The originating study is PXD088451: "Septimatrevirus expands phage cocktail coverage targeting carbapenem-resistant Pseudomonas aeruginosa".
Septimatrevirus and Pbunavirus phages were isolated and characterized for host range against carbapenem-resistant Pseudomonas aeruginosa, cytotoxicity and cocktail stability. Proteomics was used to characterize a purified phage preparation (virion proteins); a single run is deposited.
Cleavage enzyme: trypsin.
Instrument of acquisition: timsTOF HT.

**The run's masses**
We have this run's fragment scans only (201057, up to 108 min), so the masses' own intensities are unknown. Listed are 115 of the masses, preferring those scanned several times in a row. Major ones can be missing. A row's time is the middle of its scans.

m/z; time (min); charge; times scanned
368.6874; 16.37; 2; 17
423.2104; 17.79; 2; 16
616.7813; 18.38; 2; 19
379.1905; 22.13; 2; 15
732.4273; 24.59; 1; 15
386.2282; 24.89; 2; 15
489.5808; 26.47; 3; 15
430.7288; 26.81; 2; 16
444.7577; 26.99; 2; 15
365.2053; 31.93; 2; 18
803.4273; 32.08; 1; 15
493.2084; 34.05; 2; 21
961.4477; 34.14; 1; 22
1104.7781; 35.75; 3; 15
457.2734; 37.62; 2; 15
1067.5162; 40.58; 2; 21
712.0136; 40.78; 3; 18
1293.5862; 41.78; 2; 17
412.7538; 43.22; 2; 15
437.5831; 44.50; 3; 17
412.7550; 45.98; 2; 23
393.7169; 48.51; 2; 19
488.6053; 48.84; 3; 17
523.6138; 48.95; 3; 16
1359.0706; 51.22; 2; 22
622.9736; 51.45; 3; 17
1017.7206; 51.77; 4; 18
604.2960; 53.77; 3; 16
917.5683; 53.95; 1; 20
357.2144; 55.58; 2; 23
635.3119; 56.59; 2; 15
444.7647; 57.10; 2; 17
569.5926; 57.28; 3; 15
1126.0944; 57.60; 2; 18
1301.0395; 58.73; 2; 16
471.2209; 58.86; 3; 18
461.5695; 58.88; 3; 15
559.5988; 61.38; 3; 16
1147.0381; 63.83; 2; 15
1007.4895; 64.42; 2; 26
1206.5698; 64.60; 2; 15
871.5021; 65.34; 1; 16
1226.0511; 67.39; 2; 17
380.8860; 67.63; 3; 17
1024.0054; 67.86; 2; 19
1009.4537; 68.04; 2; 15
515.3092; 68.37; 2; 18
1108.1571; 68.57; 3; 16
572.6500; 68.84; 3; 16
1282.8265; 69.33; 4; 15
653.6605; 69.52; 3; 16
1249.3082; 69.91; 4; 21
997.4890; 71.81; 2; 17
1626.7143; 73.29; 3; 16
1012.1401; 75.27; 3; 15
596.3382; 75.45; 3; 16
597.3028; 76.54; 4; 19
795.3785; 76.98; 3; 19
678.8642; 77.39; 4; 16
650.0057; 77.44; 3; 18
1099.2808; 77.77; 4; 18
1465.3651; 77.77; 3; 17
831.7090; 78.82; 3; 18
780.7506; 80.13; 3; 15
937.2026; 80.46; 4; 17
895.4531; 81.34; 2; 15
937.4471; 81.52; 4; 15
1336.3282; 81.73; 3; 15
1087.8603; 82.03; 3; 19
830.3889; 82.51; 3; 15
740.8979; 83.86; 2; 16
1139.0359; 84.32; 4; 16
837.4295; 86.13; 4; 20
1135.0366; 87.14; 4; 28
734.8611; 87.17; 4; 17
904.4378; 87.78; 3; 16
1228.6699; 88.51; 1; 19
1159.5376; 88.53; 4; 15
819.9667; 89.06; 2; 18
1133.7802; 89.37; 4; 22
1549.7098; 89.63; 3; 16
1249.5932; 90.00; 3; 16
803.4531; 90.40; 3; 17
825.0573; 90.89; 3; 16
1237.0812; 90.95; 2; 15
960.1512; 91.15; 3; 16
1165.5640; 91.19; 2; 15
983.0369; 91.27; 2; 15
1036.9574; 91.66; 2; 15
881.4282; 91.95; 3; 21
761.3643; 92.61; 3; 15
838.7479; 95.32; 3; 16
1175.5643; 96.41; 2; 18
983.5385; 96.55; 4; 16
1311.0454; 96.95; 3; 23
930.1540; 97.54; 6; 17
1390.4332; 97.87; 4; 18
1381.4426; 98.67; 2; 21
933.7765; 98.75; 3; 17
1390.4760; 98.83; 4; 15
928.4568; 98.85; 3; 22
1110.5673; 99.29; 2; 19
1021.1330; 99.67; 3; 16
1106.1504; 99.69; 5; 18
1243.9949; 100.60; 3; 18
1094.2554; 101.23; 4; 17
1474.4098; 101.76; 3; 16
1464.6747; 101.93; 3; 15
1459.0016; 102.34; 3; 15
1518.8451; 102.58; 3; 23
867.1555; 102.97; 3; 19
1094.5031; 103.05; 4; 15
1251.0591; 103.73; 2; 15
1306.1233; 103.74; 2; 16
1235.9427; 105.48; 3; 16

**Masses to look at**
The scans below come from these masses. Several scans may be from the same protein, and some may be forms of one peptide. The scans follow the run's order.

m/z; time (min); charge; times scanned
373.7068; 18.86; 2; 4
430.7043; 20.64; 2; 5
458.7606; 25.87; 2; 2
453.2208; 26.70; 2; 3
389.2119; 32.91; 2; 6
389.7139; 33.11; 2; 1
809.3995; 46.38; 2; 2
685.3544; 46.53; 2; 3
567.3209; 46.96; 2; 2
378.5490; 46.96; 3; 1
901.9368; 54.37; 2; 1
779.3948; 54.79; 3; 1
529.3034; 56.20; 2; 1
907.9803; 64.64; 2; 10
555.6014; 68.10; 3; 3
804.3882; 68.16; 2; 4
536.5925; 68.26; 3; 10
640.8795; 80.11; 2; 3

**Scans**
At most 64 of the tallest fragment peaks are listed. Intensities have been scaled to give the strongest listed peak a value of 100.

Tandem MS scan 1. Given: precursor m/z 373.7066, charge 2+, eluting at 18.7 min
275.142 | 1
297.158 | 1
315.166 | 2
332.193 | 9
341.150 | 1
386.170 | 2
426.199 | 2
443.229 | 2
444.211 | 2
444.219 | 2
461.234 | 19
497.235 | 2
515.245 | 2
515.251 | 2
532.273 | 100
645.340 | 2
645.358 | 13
Peptide: TLAEGQK - 0.99
Annotation: 332.19 y(3), 461.23 y(4), 532.27 y(5), 645.36 y(6), 315.17 y(3)-NH3, 443.23 y(4)-H2O, 444.21 y(4)-NH3, 515.25 y(5)-NH3, 386.17 AEGQ internal

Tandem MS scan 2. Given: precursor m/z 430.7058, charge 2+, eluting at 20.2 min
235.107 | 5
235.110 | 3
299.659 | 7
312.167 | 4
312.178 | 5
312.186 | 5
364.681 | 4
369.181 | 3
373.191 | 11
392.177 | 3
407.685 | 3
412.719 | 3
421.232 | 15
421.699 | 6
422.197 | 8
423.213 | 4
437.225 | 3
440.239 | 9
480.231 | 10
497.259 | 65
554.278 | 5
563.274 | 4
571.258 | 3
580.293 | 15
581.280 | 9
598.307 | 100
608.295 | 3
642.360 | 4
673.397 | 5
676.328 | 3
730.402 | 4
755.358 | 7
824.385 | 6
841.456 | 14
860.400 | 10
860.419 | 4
Peptide: DFTGQHR - 0.99
Annotation: 312.18 y(2), 440.24 y(3), 497.26 y(4), 598.31 y(5), 299.66 y(5)++, 373.19 y(6)++, 423.21 y(3)-NH3, 480.23 y(4)-NH3, 580.29 y(5)-H2O, 581.28 y(5)-NH3, 364.68 y(6)-NH3++, 235.11 a(2), 421.70 p-H2O++, 860.40 p

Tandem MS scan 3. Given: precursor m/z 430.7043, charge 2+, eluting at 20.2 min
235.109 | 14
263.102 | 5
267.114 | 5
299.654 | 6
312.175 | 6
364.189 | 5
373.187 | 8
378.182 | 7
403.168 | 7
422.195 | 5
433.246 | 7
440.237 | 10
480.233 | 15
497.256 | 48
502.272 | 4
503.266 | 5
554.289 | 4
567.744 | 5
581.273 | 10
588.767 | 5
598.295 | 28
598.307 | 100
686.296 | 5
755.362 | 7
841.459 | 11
Same precursor as scan 2 and at about the same time. Shared peaks include that scan's y(2), y(3), y(4), y(5), y(5)++ and y(6)++.
Peptide: DFTGQHR - 0.99
Annotation: 312.18 y(2), 440.24 y(3), 497.26 y(4), 598.31 y(5), 299.65 y(5)++, 373.19 y(6)++, 263.10 b(2), 686.30 b(6), 480.23 y(4)-NH3, 581.27 y(5)-NH3, 364.19 y(6)-H2O++, 403.17 b(4)-H2O, 235.11 a(2), 422.20 p-NH3++

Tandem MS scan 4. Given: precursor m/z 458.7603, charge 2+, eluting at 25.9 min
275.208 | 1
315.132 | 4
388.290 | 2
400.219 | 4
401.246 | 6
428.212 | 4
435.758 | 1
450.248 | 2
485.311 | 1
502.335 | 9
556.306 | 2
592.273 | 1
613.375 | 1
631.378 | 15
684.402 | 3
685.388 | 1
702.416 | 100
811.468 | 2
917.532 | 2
Peptide: DVAENLKK - 0.99
Annotation: 275.21 y(2), 388.29 y(3), 502.34 y(4), 631.38 y(5), 702.42 y(6), 401.25 y(7)++, 485.31 y(4)-NH3, 684.40 y(6)-H2O, 685.39 y(6)-NH3, 450.25 p-NH3++, 315.13 AEN internal, 428.21 AENL internal

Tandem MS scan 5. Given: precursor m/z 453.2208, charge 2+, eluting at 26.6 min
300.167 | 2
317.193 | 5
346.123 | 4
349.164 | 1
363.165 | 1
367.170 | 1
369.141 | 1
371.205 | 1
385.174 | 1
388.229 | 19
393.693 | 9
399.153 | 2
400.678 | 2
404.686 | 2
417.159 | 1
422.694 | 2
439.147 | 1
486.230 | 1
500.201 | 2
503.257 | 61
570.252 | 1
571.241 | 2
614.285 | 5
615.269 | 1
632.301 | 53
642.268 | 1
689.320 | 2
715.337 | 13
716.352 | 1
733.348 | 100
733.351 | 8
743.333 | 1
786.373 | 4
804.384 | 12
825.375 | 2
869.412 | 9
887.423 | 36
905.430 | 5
Peptide: TATEDAAAR - 0.99
Annotation: 317.19 y(3), 388.23 y(4), 503.26 y(5), 632.30 y(6), 733.35 y(7), 804.38 y(8), 300.17 y(3)-NH3, 371.21 y(4)-NH3, 486.23 y(5)-NH3, 614.29 y(6)-H2O, 615.27 y(6)-NH3, 715.34 y(7)-H2O, 786.37 y(8)-H2O, 393.69 y(8)-H2O++, 385.17 b(4)-H2O, 500.20 b(5)-H2O, 571.24 b(6)-H2O, 642.27 b(7)-H2O, 905.43 p, 346.12 TED internal, 417.16 ATED internal

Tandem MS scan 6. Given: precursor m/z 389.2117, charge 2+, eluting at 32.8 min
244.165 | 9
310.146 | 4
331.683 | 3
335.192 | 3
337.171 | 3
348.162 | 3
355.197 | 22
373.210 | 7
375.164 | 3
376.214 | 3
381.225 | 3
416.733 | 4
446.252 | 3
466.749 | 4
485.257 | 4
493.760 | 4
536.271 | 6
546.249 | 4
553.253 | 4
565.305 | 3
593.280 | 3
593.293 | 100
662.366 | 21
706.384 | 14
Peptide: ALGYEPK - 0.98
Annotation: 244.17 y(2), 373.21 y(3), 536.27 y(4), 593.29 y(5), 355.20 y(3)-H2O

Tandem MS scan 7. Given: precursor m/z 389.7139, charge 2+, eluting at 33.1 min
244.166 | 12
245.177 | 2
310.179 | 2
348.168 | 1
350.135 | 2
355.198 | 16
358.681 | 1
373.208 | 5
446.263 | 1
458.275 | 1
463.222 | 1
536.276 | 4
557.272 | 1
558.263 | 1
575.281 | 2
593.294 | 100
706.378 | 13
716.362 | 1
Peptide: ALGYEPK with an M+1 precursor - 0.99
Annotation: 244.17 y(2), 373.21 y(3), 536.28 y(4), 593.29 y(5), 706.38 y(6), 355.20 y(3)-H2O, 575.28 y(5)-H2O, 350.14 GYE internal, 463.22 LGYE internal

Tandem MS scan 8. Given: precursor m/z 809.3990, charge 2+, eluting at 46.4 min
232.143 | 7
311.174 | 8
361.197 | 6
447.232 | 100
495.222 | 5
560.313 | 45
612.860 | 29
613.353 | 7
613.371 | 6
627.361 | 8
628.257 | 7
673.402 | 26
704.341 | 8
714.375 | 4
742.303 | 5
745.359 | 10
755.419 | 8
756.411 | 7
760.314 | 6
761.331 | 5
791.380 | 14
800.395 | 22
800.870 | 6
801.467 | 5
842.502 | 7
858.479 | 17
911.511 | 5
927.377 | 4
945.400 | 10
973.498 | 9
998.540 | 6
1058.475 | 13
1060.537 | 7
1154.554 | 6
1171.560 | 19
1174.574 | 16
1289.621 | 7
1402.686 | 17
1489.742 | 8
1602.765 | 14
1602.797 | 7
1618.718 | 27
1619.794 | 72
Peptide: GASLDNSDGQLISQGR - 0.99
Annotation: 232.14 y(2), 447.23 y(4), 560.31 y(5), 673.40 y(6), 801.47 y(7), 858.48 y(8), 973.50 y(9), 1060.54 y(10), 1174.57 y(11), 1289.62 y(12), 1402.69 y(13), 1489.74 y(14), 745.36 y(14)++, 760.31 b(8), 945.40 b(10), 1058.48 b(11), 1171.56 b(12), 311.17 b(4)-H2O, 628.26 b(7)-NH3, 742.30 b(8)-H2O, 927.38 b(10)-H2O, 1154.55 b(12)-NH3, 800.40 p-H2O++, 800.87 p-NH3++

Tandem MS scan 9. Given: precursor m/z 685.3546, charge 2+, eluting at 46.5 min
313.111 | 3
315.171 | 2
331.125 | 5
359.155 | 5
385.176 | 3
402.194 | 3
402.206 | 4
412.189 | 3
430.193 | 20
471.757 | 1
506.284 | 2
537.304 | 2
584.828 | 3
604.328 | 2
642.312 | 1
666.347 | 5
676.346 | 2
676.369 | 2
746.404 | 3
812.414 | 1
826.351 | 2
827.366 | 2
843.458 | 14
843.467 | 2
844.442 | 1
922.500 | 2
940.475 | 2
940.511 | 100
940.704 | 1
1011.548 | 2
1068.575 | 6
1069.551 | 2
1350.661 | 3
Peptide: SDVGAPPAALSEAGK - 0.90
Annotation: 604.33 y(6), 746.40 y(8), 843.46 y(9), 940.51 y(10), 1011.55 y(11), 1068.58 y(12), 359.16 b(4), 430.19 b(5), 922.50 y(10)-H2O, 676.35 p-H2O++, 537.30 PPAALS internal

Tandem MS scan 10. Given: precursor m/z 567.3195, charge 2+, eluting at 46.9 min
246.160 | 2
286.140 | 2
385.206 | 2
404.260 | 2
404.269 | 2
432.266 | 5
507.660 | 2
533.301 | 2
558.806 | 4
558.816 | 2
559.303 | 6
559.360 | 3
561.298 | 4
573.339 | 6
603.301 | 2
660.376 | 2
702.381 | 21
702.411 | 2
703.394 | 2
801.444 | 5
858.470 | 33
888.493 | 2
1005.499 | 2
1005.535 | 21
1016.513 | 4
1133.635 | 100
Peptide: KFGVEVVEAR - 0.99
Annotation: 246.16 y(2), 573.34 y(5), 702.38 y(6), 801.44 y(7), 858.47 y(8), 1005.54 y(9), 432.27 b(4), 561.30 b(5), 660.38 b(6), 888.49 b(8), 404.27 a(4), 558.81 p-NH3++, 1133.64 p, 286.14 GVE internal

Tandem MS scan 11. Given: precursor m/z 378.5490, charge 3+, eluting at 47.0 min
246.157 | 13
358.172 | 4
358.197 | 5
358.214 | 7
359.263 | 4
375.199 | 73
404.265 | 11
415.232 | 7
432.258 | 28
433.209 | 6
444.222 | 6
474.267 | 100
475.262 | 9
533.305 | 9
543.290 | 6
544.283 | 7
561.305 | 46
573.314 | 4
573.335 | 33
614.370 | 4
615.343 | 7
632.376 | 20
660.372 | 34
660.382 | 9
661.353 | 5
The same neutral mass as scan 10, in a different charge state and at about the same time. Recurring here: scan 10's b(4), b(5), b(6), y(2) and y(5).
Peptide: KFGVEVVEAR - 0.99
Annotation: 246.16 y(2), 375.20 y(3), 474.27 y(4), 573.34 y(5), 432.26 b(4), 561.31 b(5), 660.37 b(6), 358.17 y(3)-NH3, 415.23 b(4)-NH3, 543.29 b(5)-H2O, 544.28 b(5)-NH3, 404.27 a(4), 533.31 a(5), 632.38 a(6), 433.21 FGVE internal

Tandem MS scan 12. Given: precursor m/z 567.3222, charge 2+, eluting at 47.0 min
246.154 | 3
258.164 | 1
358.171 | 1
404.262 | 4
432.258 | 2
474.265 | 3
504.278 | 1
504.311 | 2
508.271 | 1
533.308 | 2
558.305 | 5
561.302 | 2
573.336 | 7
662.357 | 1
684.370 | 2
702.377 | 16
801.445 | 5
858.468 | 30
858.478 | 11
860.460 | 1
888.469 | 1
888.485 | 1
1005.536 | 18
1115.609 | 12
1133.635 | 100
Same neutral mass as scan 11, at another charge and at about the same time. Shared peaks include that scan's b(4), b(5), y(2), y(4) and y(5).
Peptide: KFGVEVVEAR - 0.99
Annotation: 246.15 y(2), 474.27 y(4), 573.34 y(5), 702.38 y(6), 801.45 y(7), 858.47 y(8), 1005.54 y(9), 432.26 b(4), 561.30 b(5), 888.49 b(8), 358.17 y(3)-NH3, 684.37 y(6)-H2O, 258.16 b(2)-H2O, 404.26 a(4), 533.31 a(5), 1133.64 p

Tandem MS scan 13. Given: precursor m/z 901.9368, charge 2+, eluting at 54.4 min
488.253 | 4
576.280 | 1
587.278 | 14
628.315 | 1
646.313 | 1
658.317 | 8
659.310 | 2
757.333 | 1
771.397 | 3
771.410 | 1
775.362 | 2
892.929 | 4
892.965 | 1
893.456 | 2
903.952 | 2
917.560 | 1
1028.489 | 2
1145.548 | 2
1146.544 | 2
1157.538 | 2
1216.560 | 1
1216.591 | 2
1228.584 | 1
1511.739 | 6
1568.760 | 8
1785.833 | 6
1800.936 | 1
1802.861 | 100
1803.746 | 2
Peptide: FSGPVSAEEQIAPDEAR - 0.99
Annotation: 587.28 y(5), 658.32 y(6), 771.40 y(7), 1028.49 y(9), 1157.54 y(10), 1228.58 y(11), 1511.74 y(14), 1568.76 y(15), 488.25 b(5), 646.31 b(7), 775.36 b(8), 1145.55 b(11), 1216.59 b(12), 628.32 b(7)-H2O, 892.93 p-H2O++, 1802.86 p, 1146.54 b(11) M+1

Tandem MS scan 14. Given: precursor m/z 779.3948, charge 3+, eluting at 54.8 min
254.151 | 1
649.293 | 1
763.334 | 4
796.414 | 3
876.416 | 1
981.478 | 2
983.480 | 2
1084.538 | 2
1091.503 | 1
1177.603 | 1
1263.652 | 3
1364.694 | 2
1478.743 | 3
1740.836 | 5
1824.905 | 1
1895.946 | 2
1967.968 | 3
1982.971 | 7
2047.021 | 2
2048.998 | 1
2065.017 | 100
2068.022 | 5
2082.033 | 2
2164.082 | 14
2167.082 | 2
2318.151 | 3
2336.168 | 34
Peptide: ATVPNLYQVHEPVSSQQPGER - 0.80
Annotation: 1084.54 y(10), 1740.84 y(15), 1967.97 y(17), 2065.02 y(18), 2164.08 y(19), 2047.02 y(18)-H2O, 254.15 b(3)-H2O, 2336.17 p

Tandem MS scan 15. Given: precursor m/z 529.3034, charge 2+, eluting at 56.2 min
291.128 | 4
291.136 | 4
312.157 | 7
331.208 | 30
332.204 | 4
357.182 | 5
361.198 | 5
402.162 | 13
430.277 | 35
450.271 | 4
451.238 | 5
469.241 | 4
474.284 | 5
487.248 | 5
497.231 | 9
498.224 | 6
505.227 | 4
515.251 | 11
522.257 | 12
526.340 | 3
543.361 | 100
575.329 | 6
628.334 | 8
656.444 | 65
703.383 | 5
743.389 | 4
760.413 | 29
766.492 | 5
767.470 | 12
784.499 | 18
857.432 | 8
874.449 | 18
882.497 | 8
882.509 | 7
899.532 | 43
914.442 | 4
Peptide: SADQLLVGVR - 0.99
Annotation: 331.21 y(3), 430.28 y(4), 543.36 y(5), 656.44 y(6), 784.50 y(7), 899.53 y(8), 450.27 y(8)++, 402.16 b(4), 515.25 b(5), 628.33 b(6), 526.34 y(5)-NH3, 767.47 y(7)-NH3, 882.51 y(8)-NH3, 497.23 b(5)-H2O, 498.22 b(5)-NH3, 487.25 a(5)

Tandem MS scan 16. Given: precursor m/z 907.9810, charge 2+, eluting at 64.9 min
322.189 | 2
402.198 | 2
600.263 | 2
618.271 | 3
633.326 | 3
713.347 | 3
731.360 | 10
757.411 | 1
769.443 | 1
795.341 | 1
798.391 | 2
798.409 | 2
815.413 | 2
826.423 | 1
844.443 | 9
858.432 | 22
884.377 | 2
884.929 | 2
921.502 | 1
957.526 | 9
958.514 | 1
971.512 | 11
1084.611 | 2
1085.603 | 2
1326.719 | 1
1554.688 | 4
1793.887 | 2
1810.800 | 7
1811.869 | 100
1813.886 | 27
Peptide: STNVSELIIPQPGSSTGK - 0.85
Annotation: 633.33 y(7), 858.43 y(9), 971.51 y(10), 1084.61 y(11), 1326.72 y(13), 402.20 b(4), 618.27 b(6), 731.36 b(7), 844.44 b(8), 957.53 b(9), 600.26 b(6)-H2O, 713.35 b(7)-H2O, 826.42 b(8)-H2O

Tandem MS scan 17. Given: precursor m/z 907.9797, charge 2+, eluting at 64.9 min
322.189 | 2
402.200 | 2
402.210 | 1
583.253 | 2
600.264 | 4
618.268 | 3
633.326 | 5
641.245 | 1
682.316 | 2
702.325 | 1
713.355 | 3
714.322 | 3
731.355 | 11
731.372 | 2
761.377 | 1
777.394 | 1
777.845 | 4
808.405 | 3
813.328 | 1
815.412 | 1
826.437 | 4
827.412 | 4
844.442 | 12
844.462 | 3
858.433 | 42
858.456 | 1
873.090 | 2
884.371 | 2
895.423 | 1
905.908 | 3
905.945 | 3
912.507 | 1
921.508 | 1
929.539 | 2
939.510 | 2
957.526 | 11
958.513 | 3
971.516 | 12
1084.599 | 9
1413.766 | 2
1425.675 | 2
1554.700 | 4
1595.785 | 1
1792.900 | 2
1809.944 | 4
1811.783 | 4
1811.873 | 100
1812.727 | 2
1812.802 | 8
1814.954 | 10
The same precursor as scan 16 and at about the same time. The peaks in common include scan 16's b(6), b(7), b(8), b(9), y(7), y(9), y(10) and y(11).
Peptide: STNVSELIIPQPGSSTGK - 0.85
Annotation: 633.33 y(7), 761.38 y(8), 858.43 y(9), 971.52 y(10), 1084.60 y(11), 1413.77 y(14), 402.20 b(4), 618.27 b(6), 731.36 b(7), 844.44 b(8), 957.53 b(9), 600.26 b(6)-H2O, 713.36 b(7)-H2O, 714.32 b(7)-NH3, 826.44 b(8)-H2O, 827.41 b(8)-NH3, 939.51 b(9)-H2O, 1814.95 p

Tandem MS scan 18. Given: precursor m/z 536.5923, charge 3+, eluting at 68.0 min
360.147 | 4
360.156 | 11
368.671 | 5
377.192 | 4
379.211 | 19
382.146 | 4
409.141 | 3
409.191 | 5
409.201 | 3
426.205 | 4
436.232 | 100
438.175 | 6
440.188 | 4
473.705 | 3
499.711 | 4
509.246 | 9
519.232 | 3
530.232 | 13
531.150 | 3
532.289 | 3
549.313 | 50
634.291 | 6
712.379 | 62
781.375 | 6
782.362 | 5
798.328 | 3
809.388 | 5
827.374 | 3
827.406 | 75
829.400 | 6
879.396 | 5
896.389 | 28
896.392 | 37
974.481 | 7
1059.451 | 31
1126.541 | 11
Peptide: VHGDQPFDYIGFGR - 0.90
Annotation: 379.21 y(3), 436.23 y(4), 549.31 y(5), 712.38 y(6), 827.41 y(7), 974.48 y(8), 634.29 b(6), 781.38 b(7), 896.39 b(8), 1059.45 b(9), 530.23 b(9)++, 532.29 y(5)-NH3, 809.39 y(7)-H2O, 519.23 b(5)-H2O, 440.19 b(8)-NH3++, 360.16 PFD internal, 438.18 HGDQ internal

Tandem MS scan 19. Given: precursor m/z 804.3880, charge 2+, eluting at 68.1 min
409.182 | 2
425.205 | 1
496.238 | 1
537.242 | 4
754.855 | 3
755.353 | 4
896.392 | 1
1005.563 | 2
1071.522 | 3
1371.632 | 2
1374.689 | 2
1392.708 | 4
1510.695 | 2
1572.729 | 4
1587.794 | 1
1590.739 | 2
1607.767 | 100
Peptide: VHGDQPFDYIGFGR - 0.90
Annotation: 1071.52 y(9), 1371.63 y(12), 754.86 y(13)++, 409.18 b(4), 537.24 b(5), 896.39 b(8), 1607.77 p, 755.35 y(13)++ M+1

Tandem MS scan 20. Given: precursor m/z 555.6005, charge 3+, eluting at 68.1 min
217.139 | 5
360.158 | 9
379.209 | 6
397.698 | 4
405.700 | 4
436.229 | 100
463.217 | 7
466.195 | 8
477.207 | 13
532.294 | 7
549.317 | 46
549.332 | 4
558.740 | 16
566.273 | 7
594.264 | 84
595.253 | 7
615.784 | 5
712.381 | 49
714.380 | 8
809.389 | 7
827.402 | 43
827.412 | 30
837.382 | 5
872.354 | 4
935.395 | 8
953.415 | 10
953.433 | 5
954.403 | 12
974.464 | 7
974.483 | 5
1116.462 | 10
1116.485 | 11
Peptide: VH(+57.02)GDQPFDYIGFGR - 0.35; else (+57.02)-VHGDQPFDYIGFGR - 0.30; else VHGD(+57.02)QPFDYIGFGR - 0.05
Annotation, taking the likeliest candidate: 379.21 y(3), 436.23 y(4), 549.32 y(5), 712.38 y(6), 827.40 y(7), 974.46 y(8), 466.20 b(4), 594.26 b(5), 953.42 b(8), 477.21 b(8)++, 1116.49 b(9), 558.74 b(9)++, 532.29 y(5)-NH3, 809.39 y(7)-H2O, 405.70 y(7)-NH3++, 935.40 b(8)-H2O, 360.16 PFD internal

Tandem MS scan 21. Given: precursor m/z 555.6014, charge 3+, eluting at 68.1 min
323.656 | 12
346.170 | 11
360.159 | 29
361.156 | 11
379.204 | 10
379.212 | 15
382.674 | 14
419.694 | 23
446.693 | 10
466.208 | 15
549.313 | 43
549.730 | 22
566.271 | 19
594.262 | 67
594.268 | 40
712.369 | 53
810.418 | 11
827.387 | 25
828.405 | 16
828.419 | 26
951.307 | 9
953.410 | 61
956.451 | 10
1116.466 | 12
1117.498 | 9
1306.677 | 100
Peptide: (+57.02)-VHGDQPFDYIGFGR - 0.20; else VH(+57.02)GDQPFDYIGFGR - 0.15
Annotation, taking the likeliest candidate: 379.21 y(3), 549.31 y(5), 712.37 y(6), 466.21 b(4), 594.26 b(5), 419.69 b(7)++, 953.41 b(8), 1116.47 b(9), 956.45 y(8)-H2O, 549.73 b(9)-H2O++, 566.27 a(5)

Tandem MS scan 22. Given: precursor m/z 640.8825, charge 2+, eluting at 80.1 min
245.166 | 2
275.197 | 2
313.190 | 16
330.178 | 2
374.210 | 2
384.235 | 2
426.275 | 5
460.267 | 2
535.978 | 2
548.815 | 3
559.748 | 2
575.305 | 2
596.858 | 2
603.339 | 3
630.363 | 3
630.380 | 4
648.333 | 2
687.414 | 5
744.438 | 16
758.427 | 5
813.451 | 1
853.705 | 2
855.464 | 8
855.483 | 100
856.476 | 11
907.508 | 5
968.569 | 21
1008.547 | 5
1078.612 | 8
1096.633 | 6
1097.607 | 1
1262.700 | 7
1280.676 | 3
Peptide: AIQLPQGLWVR - 0.99
Annotation: 460.27 y(3), 630.38 y(5), 758.43 y(6), 855.48 y(7), 968.57 y(8), 1096.63 y(9), 548.82 y(9)++, 313.19 b(3), 426.28 b(4)

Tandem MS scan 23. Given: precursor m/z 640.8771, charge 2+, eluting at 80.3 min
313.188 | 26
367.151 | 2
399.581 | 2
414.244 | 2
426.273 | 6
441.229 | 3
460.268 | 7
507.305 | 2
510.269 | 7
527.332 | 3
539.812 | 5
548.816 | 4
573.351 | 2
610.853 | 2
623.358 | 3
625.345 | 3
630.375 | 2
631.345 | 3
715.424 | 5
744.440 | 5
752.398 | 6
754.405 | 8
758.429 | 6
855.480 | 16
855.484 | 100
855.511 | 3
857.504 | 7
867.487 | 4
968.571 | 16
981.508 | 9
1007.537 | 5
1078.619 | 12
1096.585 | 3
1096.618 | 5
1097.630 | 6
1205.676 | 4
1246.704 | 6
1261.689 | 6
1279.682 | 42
Same precursor as scan 22 and at about the same time. Shared peaks include scan 22's b(4), y(3), y(5), y(6), y(7), y(8), y(9) and y(9)++.
Peptide: AIQLPQGLWVR - 0.99
Annotation: 460.27 y(3), 573.35 y(4), 630.38 y(5), 758.43 y(6), 855.48 y(7), 968.57 y(8), 1096.62 y(9), 548.82 y(9)++, 313.19 b(3), 426.27 b(4), 1097.63 y(9) M+1

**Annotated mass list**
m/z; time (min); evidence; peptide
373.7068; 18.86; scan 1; TLAEGQK
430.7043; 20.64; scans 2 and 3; DFTGQHR
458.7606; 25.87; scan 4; DVAENLKK
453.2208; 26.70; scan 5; TATEDAAAR
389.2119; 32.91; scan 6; ALGYEPK
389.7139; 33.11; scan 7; ALGYEPK with an M+1 precursor
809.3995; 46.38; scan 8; GASLDNSDGQLISQGR
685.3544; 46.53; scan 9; SDVGAPPAALSEAGK
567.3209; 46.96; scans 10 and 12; KFGVEVVEAR
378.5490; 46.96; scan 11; KFGVEVVEAR
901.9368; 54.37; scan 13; FSGPVSAEEQIAPDEAR
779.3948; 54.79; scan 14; ATVPNLYQVHEPVSSQQPGER (uncertain)
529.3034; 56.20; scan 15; SADQLLVGVR
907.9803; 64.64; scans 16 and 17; STNVSELIIPQPGSSTGK
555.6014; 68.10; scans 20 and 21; VH(+57.02)GDQPFDYIGFGR (only a guess)
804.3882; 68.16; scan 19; VHGDQPFDYIGFGR
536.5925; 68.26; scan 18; VHGDQPFDYIGFGR
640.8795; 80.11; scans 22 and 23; AIQLPQGLWVR